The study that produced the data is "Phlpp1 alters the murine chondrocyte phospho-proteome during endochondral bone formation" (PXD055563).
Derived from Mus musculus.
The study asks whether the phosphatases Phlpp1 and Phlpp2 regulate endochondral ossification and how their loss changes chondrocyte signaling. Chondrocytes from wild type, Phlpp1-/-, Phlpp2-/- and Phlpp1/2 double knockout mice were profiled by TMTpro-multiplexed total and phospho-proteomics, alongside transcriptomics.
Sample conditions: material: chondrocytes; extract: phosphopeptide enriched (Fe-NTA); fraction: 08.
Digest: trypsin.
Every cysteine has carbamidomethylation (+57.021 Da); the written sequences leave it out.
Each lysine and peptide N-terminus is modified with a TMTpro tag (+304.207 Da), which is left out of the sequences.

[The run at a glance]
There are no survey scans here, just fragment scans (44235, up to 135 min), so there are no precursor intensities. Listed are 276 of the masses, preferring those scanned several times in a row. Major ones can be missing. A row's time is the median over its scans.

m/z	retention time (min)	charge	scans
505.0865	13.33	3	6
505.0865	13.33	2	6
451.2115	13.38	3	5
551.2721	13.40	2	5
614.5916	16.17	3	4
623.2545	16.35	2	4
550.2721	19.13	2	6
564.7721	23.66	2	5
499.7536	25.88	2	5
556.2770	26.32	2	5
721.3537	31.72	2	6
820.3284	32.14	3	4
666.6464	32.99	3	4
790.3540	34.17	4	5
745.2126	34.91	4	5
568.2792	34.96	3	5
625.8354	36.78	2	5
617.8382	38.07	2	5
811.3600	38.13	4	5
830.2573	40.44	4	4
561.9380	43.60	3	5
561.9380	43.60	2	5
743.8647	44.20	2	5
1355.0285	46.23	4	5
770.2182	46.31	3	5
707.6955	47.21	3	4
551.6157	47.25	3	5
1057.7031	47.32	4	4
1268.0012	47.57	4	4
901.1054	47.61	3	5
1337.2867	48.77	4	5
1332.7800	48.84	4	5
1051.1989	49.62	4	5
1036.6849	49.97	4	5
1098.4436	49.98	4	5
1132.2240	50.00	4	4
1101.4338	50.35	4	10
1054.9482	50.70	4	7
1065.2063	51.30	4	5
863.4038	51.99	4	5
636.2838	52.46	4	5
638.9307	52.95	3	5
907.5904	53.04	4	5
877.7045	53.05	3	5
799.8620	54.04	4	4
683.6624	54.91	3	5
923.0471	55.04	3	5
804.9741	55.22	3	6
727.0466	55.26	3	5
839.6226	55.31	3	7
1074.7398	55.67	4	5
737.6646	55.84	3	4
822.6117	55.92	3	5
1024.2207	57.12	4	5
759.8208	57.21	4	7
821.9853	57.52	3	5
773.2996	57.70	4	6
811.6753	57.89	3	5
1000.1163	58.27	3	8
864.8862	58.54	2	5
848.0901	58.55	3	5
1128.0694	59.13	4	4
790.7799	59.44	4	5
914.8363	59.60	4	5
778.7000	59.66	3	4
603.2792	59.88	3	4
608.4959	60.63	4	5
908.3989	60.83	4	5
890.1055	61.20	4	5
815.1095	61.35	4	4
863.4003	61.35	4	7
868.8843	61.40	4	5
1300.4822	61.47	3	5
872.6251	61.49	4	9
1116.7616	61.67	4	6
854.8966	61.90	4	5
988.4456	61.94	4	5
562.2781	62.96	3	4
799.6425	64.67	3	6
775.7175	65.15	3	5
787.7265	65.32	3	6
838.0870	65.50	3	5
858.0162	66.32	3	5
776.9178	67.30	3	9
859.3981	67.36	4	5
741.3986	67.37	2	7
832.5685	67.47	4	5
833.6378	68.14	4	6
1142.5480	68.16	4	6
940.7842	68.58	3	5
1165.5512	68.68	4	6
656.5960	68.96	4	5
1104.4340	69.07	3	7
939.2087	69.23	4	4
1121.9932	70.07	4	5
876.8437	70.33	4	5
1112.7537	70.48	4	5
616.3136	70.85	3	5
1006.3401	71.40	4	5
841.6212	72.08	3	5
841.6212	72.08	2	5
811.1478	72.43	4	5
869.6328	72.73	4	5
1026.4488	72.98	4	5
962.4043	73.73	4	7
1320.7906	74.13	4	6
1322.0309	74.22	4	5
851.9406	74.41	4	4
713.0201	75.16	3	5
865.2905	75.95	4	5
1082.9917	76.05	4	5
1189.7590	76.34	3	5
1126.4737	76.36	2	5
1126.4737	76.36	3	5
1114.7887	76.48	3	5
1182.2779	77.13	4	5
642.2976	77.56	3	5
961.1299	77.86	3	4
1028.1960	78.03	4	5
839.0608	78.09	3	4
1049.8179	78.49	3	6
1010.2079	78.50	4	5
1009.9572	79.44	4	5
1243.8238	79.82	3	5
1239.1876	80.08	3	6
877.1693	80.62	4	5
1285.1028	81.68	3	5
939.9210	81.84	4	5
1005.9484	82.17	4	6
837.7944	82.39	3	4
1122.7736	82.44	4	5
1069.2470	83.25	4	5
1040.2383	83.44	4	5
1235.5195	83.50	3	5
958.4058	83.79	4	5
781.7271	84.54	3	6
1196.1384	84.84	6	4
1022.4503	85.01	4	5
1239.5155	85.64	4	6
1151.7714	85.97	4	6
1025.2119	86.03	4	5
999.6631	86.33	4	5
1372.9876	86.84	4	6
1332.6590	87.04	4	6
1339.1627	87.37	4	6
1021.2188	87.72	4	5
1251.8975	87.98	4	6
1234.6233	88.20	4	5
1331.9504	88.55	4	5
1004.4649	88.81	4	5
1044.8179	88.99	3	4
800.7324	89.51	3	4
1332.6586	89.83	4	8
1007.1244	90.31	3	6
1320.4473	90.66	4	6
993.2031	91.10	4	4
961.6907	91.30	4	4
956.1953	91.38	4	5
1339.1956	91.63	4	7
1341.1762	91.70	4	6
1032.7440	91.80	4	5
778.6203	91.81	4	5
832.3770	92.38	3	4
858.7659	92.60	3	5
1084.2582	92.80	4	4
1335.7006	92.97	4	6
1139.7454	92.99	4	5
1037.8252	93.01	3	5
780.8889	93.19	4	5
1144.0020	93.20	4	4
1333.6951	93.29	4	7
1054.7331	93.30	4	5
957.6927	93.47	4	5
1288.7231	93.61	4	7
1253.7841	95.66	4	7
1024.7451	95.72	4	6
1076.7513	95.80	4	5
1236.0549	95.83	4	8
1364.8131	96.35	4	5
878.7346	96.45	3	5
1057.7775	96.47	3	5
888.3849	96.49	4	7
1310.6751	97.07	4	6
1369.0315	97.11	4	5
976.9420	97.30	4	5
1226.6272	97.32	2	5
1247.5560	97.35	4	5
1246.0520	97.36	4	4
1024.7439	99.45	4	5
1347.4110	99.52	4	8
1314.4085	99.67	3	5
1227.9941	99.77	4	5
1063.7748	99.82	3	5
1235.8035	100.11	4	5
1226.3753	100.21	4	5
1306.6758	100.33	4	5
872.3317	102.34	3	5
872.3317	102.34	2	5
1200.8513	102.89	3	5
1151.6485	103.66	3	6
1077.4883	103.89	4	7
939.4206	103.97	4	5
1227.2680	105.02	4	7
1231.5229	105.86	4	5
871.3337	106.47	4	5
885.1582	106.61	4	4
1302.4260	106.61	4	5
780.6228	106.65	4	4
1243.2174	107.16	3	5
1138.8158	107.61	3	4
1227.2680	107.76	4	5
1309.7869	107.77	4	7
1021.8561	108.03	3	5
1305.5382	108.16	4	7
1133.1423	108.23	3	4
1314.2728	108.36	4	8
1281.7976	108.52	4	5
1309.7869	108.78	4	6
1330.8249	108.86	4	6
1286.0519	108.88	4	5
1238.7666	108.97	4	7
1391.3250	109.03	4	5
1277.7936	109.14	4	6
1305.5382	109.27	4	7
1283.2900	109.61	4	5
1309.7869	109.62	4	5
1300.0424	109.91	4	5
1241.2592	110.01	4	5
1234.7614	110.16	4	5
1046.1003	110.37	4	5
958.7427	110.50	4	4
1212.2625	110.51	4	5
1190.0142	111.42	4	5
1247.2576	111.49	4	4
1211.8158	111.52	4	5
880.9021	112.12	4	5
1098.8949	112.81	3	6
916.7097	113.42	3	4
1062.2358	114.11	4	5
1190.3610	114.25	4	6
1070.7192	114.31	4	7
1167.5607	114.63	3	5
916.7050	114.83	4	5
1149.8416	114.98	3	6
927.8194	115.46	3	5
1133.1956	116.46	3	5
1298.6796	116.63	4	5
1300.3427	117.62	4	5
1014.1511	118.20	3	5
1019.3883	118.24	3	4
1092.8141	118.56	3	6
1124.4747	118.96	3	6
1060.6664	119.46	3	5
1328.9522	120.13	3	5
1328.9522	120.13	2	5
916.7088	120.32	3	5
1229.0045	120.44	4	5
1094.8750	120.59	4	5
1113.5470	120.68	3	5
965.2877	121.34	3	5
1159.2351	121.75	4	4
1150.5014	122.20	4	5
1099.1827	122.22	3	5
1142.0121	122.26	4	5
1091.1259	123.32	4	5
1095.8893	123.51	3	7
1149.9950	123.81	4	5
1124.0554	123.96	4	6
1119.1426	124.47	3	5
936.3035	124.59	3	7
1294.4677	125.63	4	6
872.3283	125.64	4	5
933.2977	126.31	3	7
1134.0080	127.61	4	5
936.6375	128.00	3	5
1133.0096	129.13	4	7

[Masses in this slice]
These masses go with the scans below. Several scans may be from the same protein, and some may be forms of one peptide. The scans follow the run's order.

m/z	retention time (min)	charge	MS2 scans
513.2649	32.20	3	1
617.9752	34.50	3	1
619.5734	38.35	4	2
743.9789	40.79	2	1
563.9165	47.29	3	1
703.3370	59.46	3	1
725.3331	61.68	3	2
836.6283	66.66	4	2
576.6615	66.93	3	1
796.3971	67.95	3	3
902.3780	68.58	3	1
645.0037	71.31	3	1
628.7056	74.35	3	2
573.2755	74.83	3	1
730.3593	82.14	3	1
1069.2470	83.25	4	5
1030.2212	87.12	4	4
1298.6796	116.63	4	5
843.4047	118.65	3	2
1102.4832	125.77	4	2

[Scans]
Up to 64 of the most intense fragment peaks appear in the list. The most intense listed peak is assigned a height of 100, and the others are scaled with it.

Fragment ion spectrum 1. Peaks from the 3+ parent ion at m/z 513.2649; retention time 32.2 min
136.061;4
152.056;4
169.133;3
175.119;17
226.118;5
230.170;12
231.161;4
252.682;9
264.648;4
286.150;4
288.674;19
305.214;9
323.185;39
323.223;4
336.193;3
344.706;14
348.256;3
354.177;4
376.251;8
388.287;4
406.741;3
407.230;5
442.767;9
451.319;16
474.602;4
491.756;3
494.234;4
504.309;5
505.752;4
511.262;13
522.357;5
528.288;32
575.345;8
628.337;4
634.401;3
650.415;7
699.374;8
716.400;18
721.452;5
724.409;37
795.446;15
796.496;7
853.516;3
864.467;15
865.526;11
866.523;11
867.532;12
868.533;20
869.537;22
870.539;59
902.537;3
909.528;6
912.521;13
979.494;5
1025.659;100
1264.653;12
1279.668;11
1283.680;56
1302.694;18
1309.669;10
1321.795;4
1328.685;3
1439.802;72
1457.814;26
Ranking:
1. RDS[+79.9663]APVPQQR (prob. 99%)
Annotation:
175.119 y1
528.288 y4
264.648 y4^2+
724.409 y6
795.446 y7
231.161 b1^2+
288.674 b2^2+
505.752 b6^2+
286.150 y2-NH3
511.262 y4-NH3
864.467 y8-H3PO4
979.494 y9-H3PO4
323.185 b3-H3PO4^2+
716.400 b4-H3PO4
407.230 b5-H3PO4^2+
912.521 b6-H3PO4
354.177 PQQ internal
305.214 cleaved tag

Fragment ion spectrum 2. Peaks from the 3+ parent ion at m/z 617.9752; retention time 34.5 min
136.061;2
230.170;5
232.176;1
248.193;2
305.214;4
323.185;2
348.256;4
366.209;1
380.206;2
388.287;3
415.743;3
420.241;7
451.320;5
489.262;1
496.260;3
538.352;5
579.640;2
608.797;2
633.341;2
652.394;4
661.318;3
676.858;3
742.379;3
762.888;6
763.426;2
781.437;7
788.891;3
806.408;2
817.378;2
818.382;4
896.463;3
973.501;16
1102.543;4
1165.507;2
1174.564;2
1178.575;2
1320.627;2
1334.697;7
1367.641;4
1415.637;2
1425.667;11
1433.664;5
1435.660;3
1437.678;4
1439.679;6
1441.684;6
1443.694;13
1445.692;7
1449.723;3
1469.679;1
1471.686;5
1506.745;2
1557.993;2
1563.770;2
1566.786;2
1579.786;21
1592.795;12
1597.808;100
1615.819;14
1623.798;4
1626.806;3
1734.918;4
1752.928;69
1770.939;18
Ranking:
1. DS[+79.9663]RNVDENSK (prob. 99%)
Annotation:
451.320 y1
538.352 y2
652.394 y3
781.437 y4
896.463 y5
633.341 y8^2+
420.241 b1
763.426 y4-H2O
1334.697 y9-H3PO4
1415.637 y9-NH3
489.262 b2-H3PO4
323.185 b3-H3PO4^2+
380.206 b4-H3PO4^2+
973.501 b6-H3PO4
1102.543 b7-H3PO4
608.797 b8-H3PO4^2+
305.214 cleaved tag

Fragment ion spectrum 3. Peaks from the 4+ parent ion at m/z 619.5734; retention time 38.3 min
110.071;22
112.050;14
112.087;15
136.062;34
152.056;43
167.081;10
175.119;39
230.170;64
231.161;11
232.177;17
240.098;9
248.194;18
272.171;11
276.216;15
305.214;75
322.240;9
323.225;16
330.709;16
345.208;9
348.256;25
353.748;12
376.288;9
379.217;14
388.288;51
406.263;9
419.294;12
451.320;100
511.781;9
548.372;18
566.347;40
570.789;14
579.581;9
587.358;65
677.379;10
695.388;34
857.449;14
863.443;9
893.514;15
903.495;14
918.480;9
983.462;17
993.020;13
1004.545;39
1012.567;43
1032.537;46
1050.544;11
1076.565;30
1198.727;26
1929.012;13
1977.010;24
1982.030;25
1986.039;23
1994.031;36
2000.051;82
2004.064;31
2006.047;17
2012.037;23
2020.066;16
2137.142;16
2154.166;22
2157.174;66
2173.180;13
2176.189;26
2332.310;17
Ranking:
1. RGS[+79.9663]TSQEM[+15.9949]AKEDK (prob. 55%)
2. RGST[+79.9663]SQEM[+15.9949]AKEDK (prob. 25%)
3. RGSTS[+79.9663]QEM[+15.9949]AKEDK (prob. 20%)
Annotation (best match):
451.320 y1
566.347 y2
695.388 y3
1198.727 y5
231.161 b1^2+
677.379 y3-H2O
587.358 b3-H3PO4
903.495 b6-H3PO4
983.462 b6-H2O
1032.537 b7-H3PO4
112.087 Imm-R-NH3
305.214 cleaved tag

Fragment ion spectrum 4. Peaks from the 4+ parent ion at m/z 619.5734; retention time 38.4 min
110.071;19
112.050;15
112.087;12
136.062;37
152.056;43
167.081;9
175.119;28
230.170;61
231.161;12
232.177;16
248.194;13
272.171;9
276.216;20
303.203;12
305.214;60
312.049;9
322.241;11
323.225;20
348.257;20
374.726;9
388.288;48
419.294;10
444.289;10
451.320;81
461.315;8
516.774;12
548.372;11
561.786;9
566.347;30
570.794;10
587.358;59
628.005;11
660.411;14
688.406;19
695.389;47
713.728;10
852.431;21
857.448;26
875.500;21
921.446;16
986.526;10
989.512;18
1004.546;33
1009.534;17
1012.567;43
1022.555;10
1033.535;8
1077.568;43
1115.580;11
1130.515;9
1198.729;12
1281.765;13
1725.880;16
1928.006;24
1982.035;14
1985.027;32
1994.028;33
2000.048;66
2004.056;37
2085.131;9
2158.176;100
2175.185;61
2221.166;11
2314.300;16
Ranking:
1. RGS[+79.9663]TSQEM[+15.9949]AKEDK (prob. 40%)
2. RGSTS[+79.9663]QEM[+15.9949]AKEDK (prob. 40%)
3. RGST[+79.9663]SQEM[+15.9949]AKEDK (prob. 15%)
Annotation (best match):
451.320 y1
566.347 y2
695.389 y3
1198.729 y5
461.315 b1
231.161 b1^2+
1130.515 b7
1281.765 y6-CH4SO
587.358 b3-H3PO4
688.406 b4-H3PO4
516.774 b7-H3PO4^2+
112.087 Imm-R-NH3
305.214 cleaved tag

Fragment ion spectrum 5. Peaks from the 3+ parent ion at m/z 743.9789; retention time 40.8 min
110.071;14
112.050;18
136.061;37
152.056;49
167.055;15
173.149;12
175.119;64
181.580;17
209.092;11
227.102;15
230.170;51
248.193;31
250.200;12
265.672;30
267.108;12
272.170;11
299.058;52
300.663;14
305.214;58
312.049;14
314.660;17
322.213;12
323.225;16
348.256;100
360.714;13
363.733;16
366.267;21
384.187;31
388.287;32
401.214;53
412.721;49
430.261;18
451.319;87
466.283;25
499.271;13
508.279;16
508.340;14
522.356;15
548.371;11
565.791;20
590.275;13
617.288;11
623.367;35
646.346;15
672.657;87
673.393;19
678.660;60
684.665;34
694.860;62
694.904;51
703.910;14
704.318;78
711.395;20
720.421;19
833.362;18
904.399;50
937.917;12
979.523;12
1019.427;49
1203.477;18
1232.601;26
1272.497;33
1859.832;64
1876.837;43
Ranking:
1. RS[+79.9663]LT[+79.9663]SSDDAESSEPER (prob. 85%)
2. RS[+79.9663]LTSS[+79.9663]DDAESSEPER (prob. 10%)
Annotation (best match):
175.119 y1
401.214 y3
617.288 y5
704.318 y6
833.362 y7
904.399 y8
1019.427 y9
314.660 b2^2+
384.187 y3-NH3
1203.477 y11-H2O
265.672 b2-H3PO4^2+
322.213 b3-H3PO4^2+
412.721 b4-H3PO4^2+
305.214 cleaved tag

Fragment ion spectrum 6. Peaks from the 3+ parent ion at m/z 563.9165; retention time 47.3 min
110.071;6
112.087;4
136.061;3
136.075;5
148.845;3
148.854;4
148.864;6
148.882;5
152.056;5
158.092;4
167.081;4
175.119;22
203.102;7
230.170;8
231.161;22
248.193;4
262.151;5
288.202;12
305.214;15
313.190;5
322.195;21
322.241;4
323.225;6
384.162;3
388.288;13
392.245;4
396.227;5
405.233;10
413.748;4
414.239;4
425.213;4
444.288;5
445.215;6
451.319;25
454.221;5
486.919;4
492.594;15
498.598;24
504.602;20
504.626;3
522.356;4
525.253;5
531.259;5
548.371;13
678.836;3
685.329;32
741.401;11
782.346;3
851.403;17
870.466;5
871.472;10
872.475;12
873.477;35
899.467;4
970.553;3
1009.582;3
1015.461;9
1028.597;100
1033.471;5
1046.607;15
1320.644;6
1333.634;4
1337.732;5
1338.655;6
Ranking: not identified

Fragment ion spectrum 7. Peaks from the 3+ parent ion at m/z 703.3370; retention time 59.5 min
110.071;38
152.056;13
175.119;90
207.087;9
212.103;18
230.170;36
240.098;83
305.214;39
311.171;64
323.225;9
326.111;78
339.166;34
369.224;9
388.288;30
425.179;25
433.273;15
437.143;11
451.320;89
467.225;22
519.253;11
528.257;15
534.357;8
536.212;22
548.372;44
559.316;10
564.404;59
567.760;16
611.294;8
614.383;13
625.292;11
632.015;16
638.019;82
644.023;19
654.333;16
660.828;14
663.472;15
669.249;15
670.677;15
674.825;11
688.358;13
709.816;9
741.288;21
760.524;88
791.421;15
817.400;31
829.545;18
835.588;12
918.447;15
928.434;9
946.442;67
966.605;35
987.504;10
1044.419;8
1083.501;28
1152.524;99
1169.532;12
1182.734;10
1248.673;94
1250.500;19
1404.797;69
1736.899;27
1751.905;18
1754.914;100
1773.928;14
Ranking:
1. QGS[+79.9663]EEEHS[+79.9663]PVLK (prob. 99%)
Annotation:
451.320 y1
564.404 y2
663.472 y3
760.524 y4
433.273 b1
1044.419 b6
829.545 y5-H3PO4
966.605 y6-H3PO4
559.316 b3-H3PO4
688.358 b4-H3PO4
817.400 b5-H3PO4
946.442 b6-H3PO4
1083.501 b7-H3PO4
1250.500 b8-H3PO4
670.677 precursor-H3PO4^3+
110.071 Imm-H
305.214 cleaved tag

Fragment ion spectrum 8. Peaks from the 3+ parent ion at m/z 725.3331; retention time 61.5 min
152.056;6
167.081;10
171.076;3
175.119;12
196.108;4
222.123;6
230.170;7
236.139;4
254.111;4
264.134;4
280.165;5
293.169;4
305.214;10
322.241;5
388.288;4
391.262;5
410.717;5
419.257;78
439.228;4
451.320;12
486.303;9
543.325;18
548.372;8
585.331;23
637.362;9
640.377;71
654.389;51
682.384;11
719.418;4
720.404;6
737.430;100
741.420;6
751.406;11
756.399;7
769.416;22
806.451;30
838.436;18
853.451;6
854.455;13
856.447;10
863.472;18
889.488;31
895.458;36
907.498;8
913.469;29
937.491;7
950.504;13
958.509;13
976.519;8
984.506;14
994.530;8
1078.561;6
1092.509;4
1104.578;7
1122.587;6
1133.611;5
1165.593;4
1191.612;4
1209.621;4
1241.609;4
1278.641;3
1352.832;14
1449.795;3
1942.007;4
Ranking:
1. NPS[+79.9663]PSSGASTS[+79.9663]PPGPTLR (prob. 95%)
Annotation:
175.119 y1
486.303 y4
543.325 y5
640.377 y6
737.430 y7
1092.509 y10
419.257 b1
719.418 y7-H2O
720.404 y7-NH3
806.451 y8-H3PO4
907.498 y9-H3PO4
994.530 y10-H3PO4
1122.587 y12-H3PO4
1209.621 y13-H3PO4
585.331 b3-H3PO4
682.384 b4-H3PO4
769.416 b5-H3PO4
856.447 b6-H3PO4
913.469 b7-H3PO4
984.506 b8-H3PO4
391.262 a1
305.214 cleaved tag

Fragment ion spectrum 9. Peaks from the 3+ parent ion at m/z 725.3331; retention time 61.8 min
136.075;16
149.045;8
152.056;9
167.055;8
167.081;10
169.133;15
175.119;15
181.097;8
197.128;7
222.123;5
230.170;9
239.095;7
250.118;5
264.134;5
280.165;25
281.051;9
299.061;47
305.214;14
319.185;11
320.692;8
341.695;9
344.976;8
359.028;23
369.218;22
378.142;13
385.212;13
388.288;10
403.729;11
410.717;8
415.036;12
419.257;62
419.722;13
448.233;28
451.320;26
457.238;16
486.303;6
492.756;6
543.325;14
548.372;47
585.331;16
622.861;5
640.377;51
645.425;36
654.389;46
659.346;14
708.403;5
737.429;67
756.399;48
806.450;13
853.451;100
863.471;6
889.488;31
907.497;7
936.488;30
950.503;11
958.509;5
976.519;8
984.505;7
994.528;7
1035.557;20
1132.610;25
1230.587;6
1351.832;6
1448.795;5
The same precursor as scan 8 and at about the same time. Shared peaks include scan 8's b1, y1, y4, y5, y6 and y7.
Ranking:
1. NPS[+79.9663]PSSGASTS[+79.9663]PPGPTLR (prob. 98%)
Annotation:
175.119 y1
486.303 y4
543.325 y5
640.377 y6
320.692 y6^2+
737.429 y7
369.218 y7^2+
419.257 b1
806.450 y8-H3PO4
403.729 y8-H3PO4^2+
907.497 y9-H3PO4
994.528 y10-H3PO4
585.331 b3-H3PO4
984.505 b8-H3PO4
305.214 cleaved tag

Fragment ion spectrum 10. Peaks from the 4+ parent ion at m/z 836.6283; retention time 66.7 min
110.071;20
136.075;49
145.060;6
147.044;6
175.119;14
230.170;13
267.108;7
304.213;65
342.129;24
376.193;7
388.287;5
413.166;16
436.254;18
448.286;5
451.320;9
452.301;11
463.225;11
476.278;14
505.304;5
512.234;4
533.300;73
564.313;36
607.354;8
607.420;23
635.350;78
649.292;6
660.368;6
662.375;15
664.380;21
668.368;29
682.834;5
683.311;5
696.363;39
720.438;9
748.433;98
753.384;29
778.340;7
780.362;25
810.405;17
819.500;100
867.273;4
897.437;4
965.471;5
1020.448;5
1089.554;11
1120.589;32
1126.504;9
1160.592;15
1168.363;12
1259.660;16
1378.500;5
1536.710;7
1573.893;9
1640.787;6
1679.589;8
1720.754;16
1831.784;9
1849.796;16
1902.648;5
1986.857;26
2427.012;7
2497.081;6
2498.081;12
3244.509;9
Ranking:
1. MQAIPEDAVHEDS[+79.9663]GDEDGEDPDKR (prob. 99%)
Annotation:
175.119 y1
607.420 y2
304.213 y2^2+
819.500 y4
1120.589 y7
682.834 y9^2+
1536.710 y11
436.254 b1
564.313 b2
635.350 b3
748.433 b4
1089.554 b7
1160.592 b8
1259.660 b9
1640.787 b12
1720.754 y13-H3PO4
1849.796 y14-H3PO4
1986.857 y15-H3PO4
2498.081 y20-H3PO4
2427.012 b20-H3PO4
607.354 a3
720.438 a4
267.108 HE internal
342.129 PED internal
413.166 PEDA internal
512.234 PEDAV internal
649.292 PEDAVH internal
110.071 Imm-H

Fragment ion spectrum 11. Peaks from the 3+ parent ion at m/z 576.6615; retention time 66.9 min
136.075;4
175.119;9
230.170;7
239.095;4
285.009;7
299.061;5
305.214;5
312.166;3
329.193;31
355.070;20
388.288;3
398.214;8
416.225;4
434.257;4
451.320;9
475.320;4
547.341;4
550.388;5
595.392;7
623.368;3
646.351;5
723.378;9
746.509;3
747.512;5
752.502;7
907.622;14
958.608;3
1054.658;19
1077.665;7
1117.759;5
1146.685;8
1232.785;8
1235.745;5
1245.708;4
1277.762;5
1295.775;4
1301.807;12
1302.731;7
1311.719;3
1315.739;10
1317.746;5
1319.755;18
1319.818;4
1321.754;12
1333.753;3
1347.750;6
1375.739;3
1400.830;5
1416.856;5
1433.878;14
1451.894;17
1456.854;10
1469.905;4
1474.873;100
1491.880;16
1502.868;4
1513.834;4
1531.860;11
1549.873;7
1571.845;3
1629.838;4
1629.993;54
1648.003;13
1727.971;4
Ranking:
1. GLKPLDS[+79.9663]PGR (prob. 99%)
Annotation:
175.119 y1
329.193 y3
475.320 b2
907.622 b3
1117.759 b5
1232.785 b6
312.166 y3-NH3
398.214 y4-H3PO4
723.378 y7-H3PO4
1301.807 b7-H3PO4
1727.971 precursor
305.214 cleaved tag

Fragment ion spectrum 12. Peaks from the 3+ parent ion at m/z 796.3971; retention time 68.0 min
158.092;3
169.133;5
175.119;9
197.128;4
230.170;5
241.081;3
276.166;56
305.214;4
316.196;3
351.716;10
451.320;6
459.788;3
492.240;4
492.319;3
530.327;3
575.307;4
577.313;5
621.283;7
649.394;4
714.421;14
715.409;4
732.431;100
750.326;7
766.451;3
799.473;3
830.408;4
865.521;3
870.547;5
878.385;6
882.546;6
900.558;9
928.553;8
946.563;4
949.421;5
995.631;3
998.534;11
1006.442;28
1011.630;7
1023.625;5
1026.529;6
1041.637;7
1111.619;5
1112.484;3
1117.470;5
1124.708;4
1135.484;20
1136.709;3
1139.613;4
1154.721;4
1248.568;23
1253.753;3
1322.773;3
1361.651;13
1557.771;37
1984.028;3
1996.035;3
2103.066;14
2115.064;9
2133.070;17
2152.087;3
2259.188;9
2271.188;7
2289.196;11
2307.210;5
Ranking:
1. RTST[+79.9663]PVILEGAQEETDTR (prob. 80%)
2. RTS[+79.9663]TPVILEGAQEETDTR (prob. 10%)
3. RT[+79.9663]STPVILEGAQEETDTR (prob. 5%)
Annotation (best match):
175.119 y1
276.166 y2
492.240 y4
621.283 y5
750.326 y6
878.385 y7
949.421 y8
1006.442 y9
1135.484 y10
1248.568 y11
1361.651 y12
1557.771 y14
649.394 b3
830.408 b4
1026.529 b6
1139.613 b7
158.092 y1-NH3
1117.470 y10-H2O
316.196 b3-H2O^2+
732.431 b4-H3PO4
928.553 b6-H3PO4
1041.637 b7-H3PO4
1154.721 b8-H3PO4
998.534 a6
1111.619 a7
169.133 PV-CO internal
197.128 PV internal
305.214 cleaved tag

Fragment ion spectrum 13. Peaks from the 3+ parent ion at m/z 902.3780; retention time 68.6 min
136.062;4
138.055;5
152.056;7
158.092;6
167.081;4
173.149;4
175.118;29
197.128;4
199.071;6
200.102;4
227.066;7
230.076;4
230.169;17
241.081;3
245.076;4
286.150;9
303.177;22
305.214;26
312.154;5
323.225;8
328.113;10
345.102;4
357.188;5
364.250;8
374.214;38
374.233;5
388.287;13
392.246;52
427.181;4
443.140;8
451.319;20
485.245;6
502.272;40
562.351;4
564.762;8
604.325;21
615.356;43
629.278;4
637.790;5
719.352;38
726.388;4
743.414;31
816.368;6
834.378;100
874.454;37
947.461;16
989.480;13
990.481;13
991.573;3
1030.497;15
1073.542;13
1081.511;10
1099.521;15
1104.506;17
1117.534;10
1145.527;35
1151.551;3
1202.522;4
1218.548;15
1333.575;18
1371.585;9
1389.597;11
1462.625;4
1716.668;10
Ranking:
1. SPDDDLT[+79.9663]DEDNDDMQLQAQR (prob. 99%)
Annotation:
175.118 y1
303.177 y2
374.214 y3
502.272 y4
615.356 y5
743.414 y6
874.454 y7
989.480 y8
1104.506 y9
1218.548 y10
1333.575 y11
1462.625 y12
392.246 b1
604.325 b3
719.352 b4
834.378 b5
947.461 b6
158.092 y1-NH3
286.150 y2-NH3
357.188 y3-NH3
485.245 y4-NH3
726.388 y6-NH3
816.368 b5-H2O
1030.497 b7-H3PO4
1145.527 b8-H3PO4
1389.597 b10-H3PO4
364.250 a1
200.102 QA internal
227.066 DE-H2O internal
230.076 DN internal
245.076 DE internal
328.113 PDD internal
345.102 DND internal
443.140 PDDD internal
305.214 cleaved tag
990.481 y8 iso1

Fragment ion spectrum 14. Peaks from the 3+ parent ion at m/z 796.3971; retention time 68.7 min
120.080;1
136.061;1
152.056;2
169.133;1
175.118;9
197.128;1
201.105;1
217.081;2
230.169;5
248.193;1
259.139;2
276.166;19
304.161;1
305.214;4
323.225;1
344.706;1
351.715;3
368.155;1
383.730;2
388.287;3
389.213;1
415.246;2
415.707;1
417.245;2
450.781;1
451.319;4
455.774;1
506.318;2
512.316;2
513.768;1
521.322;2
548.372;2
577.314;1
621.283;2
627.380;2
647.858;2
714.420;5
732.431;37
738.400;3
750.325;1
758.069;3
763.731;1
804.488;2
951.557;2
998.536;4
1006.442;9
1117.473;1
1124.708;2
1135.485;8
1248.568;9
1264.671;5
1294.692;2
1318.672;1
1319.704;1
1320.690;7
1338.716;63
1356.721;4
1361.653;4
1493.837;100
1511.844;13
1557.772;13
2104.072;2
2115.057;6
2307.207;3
Ranking:
1. RTST[+79.9663]PVILEGAQEETDTR (prob. 70%)
2. RTS[+79.9663]TPVILEGAQEETDTR (prob. 15%)
3. RT[+79.9663]STPVILEGAQEETDTR (prob. 10%)
Annotation (best match):
175.118 y1
276.166 y2
621.283 y5
750.325 y6
1006.442 y9
1135.485 y10
1248.568 y11
1361.653 y12
1557.772 y14
415.707 b4^2+
513.768 b6^2+
259.139 y2-NH3
1117.473 y10-H2O
732.431 b4-H3PO4
415.246 b5-H3PO4^2+
521.322 b7-H3PO4^2+
763.731 precursor-H3PO4^3+
305.214 cleaved tag

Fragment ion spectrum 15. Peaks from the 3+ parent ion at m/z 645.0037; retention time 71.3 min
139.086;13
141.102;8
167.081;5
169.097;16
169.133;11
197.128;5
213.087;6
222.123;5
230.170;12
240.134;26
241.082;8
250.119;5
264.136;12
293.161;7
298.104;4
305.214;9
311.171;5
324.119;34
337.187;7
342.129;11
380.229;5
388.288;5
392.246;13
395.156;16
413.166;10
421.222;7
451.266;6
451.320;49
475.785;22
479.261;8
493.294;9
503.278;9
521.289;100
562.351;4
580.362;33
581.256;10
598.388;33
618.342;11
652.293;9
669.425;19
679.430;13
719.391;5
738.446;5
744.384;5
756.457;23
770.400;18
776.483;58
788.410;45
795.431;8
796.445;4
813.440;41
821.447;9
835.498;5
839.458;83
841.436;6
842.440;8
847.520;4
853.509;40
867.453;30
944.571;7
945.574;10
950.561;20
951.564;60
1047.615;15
Ranking:
1. SEPTS[+79.9663]PPPSAFK (prob. 98%)
Annotation:
451.320 y1
598.388 y2
669.425 y3
756.457 y4
853.509 y5
950.561 y6
475.785 y6^2+
1047.615 y7
392.246 b1
521.289 b2
618.342 b3
719.391 b4
738.446 y4-H2O
835.498 y5-H2O
503.278 b2-H2O
788.410 b5-H3PO4
493.294 a2
305.214 cleaved tag

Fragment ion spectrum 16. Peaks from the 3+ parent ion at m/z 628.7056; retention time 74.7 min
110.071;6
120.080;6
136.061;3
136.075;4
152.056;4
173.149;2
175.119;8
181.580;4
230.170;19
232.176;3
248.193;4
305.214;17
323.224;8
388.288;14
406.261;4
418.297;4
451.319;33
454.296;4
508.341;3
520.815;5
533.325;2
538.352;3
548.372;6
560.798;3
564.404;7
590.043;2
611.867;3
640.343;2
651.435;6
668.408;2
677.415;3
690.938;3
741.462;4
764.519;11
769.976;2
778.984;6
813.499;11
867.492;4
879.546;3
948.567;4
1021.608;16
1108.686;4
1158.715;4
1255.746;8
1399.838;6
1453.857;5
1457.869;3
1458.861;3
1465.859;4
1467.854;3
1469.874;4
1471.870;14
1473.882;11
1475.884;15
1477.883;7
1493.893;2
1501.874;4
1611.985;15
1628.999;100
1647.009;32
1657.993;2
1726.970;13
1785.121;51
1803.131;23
Ranking:
1. TKS[+79.9663]DLSLK (prob. 90%)
Annotation:
451.319 y1
564.404 y2
651.435 y3
764.519 y4
879.546 y5
406.261 b1
560.798 b4^2+
948.567 y6-H3PO4
690.938 y7-H3PO4^2+
454.296 b3-H3PO4^2+
611.867 b6-H3PO4^2+
668.408 b7-H3PO4^2+
305.214 cleaved tag

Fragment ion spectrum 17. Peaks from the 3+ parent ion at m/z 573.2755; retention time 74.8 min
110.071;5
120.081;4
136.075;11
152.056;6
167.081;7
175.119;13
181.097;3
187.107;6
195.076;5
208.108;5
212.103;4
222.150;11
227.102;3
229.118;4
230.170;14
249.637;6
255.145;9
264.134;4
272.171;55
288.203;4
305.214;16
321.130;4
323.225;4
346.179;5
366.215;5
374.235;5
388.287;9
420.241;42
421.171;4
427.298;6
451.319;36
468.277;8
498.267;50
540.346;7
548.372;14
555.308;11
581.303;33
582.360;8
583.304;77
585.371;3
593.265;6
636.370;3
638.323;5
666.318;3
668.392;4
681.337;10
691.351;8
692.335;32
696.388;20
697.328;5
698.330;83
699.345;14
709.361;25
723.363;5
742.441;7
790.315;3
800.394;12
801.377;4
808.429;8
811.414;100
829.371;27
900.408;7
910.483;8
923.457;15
Ranking:
1. DYLDVQT[+79.9663]PEPR isolated at M+1 (prob. 99%)
Annotation:
175.119 y1
272.171 y2
498.267 y4
249.637 y4^2+
420.241 b1
583.304 b2
696.388 b3
811.414 b4
910.483 b5
255.145 y2-NH3
581.303 y5-H3PO4
709.361 y6-H3PO4
790.315 y6-NH3
808.429 y7-H3PO4
923.457 y8-H3PO4
555.308 a2
668.392 a3
227.102 PE internal
229.118 LD internal
136.075 Imm-Y
305.214 cleaved tag

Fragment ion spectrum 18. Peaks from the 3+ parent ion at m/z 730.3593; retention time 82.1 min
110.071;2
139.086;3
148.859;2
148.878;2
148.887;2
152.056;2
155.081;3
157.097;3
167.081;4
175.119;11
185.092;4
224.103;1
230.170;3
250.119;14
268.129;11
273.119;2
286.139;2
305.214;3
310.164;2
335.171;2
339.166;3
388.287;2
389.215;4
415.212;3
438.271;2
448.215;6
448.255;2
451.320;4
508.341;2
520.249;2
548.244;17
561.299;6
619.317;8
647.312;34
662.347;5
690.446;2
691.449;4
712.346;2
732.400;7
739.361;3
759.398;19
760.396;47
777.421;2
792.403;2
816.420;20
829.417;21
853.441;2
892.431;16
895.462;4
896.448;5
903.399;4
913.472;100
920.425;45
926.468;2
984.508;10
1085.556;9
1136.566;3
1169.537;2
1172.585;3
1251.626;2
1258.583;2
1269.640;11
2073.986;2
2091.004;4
Ranking:
1. Y[+79.9663]VLCPSTAPGPTLSADR (prob. 99%)
Annotation:
175.119 y1
448.215 y4
561.299 y5
662.347 y6
759.398 y7
816.420 y8
913.472 y9
984.508 y10
1085.556 y11
1172.585 y12
1269.640 y13
548.244 b1
647.312 b2
760.396 b3
920.425 b4
273.119 y2-NH3
895.462 y9-H2O
896.448 y9-NH3
1251.626 y13-H2O
1258.583 b8-H2O
520.249 a1
619.317 a2
732.400 a3
892.431 a4
155.081 PG internal
157.097 PS-CO internal
167.081 PS-H2O internal
185.092 PS internal
268.129 PST-H2O internal
286.139 PST internal
305.214 cleaved tag

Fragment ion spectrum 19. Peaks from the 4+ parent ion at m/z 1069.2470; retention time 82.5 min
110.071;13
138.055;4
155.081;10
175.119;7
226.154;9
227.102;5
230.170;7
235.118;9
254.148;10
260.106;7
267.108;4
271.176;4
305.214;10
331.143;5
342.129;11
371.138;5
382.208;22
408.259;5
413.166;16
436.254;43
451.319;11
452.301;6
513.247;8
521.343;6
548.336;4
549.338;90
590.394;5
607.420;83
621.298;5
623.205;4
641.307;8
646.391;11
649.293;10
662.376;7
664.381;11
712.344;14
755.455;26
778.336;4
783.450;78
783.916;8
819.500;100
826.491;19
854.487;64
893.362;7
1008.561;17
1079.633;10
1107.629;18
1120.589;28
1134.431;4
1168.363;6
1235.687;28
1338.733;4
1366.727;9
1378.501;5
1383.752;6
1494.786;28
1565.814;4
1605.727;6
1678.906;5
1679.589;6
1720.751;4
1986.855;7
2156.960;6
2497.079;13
Relative to scan 10, this peptide measures about 930.47 Da heavier. The peaks in common include that scan's b1, y1, y2, y4 and y7. Shifted by that mass: that scan's b2 to 1494.786 (b11 here), b3 to 1565.814 (b12 here), b4 to 1678.906 (b13 here).
Ranking:
1. MLPHAPGVQMQAIPEDAVHEDS[+79.9663]GDEDGEDPDKR (prob. 99%)
Annotation:
175.119 y1
607.420 y2
819.500 y4
1120.589 y7
436.254 b1
549.338 b2
646.391 b3
783.450 b4
854.487 b5
1008.561 b7
1107.629 b8
1235.687 b9
1366.727 b10
1494.786 b11
1565.814 b12
1678.906 b13
590.394 y2-NH3
1605.727 y12-H3PO4
1720.751 y13-H3PO4
1986.855 y15-H3PO4
2156.960 y17-H3PO4
408.259 a1
521.343 a2
755.455 a4
826.491 a5
1079.633 a8
1338.733 a10
155.081 PG internal
227.102 PE internal
235.118 PH internal
254.148 PGV internal
260.106 QM internal
267.108 HE internal
331.143 MQA internal
342.129 PED internal
382.208 PGVQ internal
413.166 PEDA internal
513.247 PGVQM internal
548.336 DK internal
641.307 PGVQMQ internal
649.293 PEDAVH internal
110.071 Imm-H
305.214 cleaved tag

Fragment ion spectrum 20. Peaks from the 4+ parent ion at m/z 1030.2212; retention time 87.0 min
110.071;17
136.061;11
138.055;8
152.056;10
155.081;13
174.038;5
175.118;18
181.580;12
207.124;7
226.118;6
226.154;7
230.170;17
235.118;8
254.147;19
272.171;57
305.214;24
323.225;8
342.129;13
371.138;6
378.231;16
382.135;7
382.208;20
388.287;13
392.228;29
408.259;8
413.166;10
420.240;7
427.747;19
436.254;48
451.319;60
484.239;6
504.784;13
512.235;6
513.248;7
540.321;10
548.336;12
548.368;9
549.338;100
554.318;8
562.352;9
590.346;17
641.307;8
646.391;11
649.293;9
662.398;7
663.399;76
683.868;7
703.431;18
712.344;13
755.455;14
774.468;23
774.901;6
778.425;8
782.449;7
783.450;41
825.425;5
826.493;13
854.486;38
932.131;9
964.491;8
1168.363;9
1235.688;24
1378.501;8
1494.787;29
Against scan 19, this peptide measures about 156.10 Da lighter. Shared peaks include that scan's b1, b2, b3, b4, b5, b9 and b11. Shifted by that mass: scan 19's y2 to 451.319 (y1 here), y4 to 663.399 (y3 here), y7 to 964.491 (y6 here).
Ranking:
1. MLPHAPGVQMQAIPEDAVHEDS[+79.9663]GDEDGEDPDK (prob. 90%)
Annotation:
451.319 y1
663.399 y3
778.425 y4
964.491 y6
436.254 b1
549.338 b2
646.391 b3
783.450 b4
392.228 b4^2+
854.486 b5
427.747 b5^2+
504.784 b7^2+
554.318 b8^2+
1235.688 b9
683.868 b10^2+
1494.787 b11
548.336 y2-H2O
774.901 b12-NH3^2+
408.259 a1
755.455 a4
826.493 a5
155.081 PG internal
207.124 PH-CO internal
226.118 APG internal
235.118 PH internal
254.147 PGV internal
342.129 PED internal
382.135 HED internal
382.208 PGVQ internal
413.166 PEDA internal
512.235 PEDAV internal
513.248 PGVQM internal
641.307 PGVQMQ internal
649.293 PEDAVH internal
110.071 Imm-H
305.214 cleaved tag

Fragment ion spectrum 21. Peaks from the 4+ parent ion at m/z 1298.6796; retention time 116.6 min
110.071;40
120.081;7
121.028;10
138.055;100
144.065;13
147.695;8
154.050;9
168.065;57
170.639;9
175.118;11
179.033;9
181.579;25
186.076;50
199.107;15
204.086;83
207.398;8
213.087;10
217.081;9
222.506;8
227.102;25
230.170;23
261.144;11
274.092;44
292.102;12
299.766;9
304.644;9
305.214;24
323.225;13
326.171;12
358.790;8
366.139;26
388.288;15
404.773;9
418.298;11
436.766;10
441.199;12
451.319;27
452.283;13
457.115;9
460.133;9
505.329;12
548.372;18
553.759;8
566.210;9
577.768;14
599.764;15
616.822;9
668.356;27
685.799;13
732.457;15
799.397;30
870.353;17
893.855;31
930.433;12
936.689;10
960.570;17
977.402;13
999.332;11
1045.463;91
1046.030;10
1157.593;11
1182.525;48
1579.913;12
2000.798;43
Ranking: unassigned

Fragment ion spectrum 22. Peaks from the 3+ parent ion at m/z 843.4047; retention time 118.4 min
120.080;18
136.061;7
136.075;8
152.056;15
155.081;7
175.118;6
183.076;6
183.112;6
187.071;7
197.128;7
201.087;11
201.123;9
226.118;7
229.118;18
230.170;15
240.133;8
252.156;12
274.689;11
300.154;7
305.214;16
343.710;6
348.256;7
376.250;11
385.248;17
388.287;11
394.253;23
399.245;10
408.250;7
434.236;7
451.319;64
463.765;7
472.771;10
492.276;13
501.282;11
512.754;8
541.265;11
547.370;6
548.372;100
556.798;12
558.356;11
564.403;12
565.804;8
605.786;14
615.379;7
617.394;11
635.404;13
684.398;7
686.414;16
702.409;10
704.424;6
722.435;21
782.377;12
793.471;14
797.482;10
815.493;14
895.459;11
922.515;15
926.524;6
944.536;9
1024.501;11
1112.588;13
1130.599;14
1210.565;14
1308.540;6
Ranking:
1. CTSIEADEGFMM[+15.9949]GACPK (prob. 15%)
2. CTSIEADEGFM[+15.9949]MGACPK (prob. 10%)
Annotation (best match):
451.319 y1
548.372 y2
274.689 y2^2+
895.459 b5
1210.565 b8
120.080 Imm-F
305.214 cleaved tag

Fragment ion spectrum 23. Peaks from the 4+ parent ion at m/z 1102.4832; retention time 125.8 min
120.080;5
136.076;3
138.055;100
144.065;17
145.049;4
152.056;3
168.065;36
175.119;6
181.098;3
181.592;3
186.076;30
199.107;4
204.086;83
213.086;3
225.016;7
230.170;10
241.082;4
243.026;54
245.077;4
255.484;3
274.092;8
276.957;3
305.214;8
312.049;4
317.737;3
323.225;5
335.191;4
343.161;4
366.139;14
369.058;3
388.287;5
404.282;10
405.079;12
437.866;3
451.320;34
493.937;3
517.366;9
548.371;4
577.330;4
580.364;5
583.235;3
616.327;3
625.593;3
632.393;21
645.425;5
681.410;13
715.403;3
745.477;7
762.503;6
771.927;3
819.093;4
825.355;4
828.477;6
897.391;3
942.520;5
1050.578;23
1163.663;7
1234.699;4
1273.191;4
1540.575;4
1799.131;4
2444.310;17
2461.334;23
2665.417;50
Ranking: no peptide assigned

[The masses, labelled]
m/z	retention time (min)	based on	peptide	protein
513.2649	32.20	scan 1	RDS[+79.9663]APVPQQR	Bod1l
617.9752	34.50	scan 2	DS[+79.9663]RNVDENSK	Bod1l
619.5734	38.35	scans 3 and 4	RGS[+79.9663]TSQEM[+15.9949]AKEDK (site uncertain)	Bod1l
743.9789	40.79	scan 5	RS[+79.9663]LT[+79.9663]SSDDAESSEPER (site uncertain)	Bod1l
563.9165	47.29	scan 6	not assigned	-
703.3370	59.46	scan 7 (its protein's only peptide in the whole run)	QGS[+79.9663]EEEHS[+79.9663]PVLK	Sytl2 (rests on one peptide)
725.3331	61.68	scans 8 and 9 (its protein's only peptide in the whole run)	NPS[+79.9663]PSSGASTS[+79.9663]PPGPTLR	Uncharacterized protein C15orf39 homolog (Q3TEI4) (rests on one peptide)
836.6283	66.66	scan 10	MQAIPEDAVHEDS[+79.9663]GDEDGEDPDKR	Hdac2
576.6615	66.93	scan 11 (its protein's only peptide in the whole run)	GLKPLDS[+79.9663]PGR	Trip11 (rests on one peptide)
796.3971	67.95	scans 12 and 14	RTST[+79.9663]PVILEGAQEETDTR (site uncertain)	Bod1l
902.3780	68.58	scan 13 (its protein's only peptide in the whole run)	SPDDDLT[+79.9663]DEDNDDMQLQAQR	Nedd4 (rests on one peptide)
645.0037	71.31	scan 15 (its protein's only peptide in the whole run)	SEPTS[+79.9663]PPPSAFK	Proser1 (rests on one peptide)
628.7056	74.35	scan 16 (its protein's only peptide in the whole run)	TKS[+79.9663]DLSLK	Tpcn1 (rests on one peptide)
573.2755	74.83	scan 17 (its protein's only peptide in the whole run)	DYLDVQT[+79.9663]PEPR isolated at M+1	Uncharacterized protein C15orf39 homolog (Q3TEI4) (rests on one peptide)
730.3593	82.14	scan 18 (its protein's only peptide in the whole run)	Y[+79.9663]VLCPSTAPGPTLSADR	Axl (rests on one peptide)
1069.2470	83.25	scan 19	MLPHAPGVQMQAIPEDAVHEDS[+79.9663]GDEDGEDPDKR	Hdac2
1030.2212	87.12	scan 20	MLPHAPGVQMQAIPEDAVHEDS[+79.9663]GDEDGEDPDK	Hdac2
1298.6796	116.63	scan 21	not assigned	-
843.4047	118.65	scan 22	CTSIEADEGFMM[+15.9949]GACPK (only a guess)	Bod1l, if the peptide is right
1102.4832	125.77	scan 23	not assigned	-

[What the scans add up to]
- Scans 1, 2, 3, 4, 5, 12 and 14: 5 peptides of Biorientation of chromosomes in cell division protein 1-like 1 (Bod1l, E9Q6J5). These scans cover residues 577-586, 654-671, 1069-1081, 1468-1477 and 2887-2902 of its 3032 residues. Scan 22 may belong here too.
- Scans 8, 9 and 17: 2 peptides of Uncharacterized protein C15orf39 homolog (Q3TEI4). These scans cover residues 511-521 and 962-979 of its 1023 residues.
- Scans 10, 19 and 20: 3 peptides of Histone deacetylase 2 (Hdac2, P70288). These scans cover residues 373-405 of its 488 residues.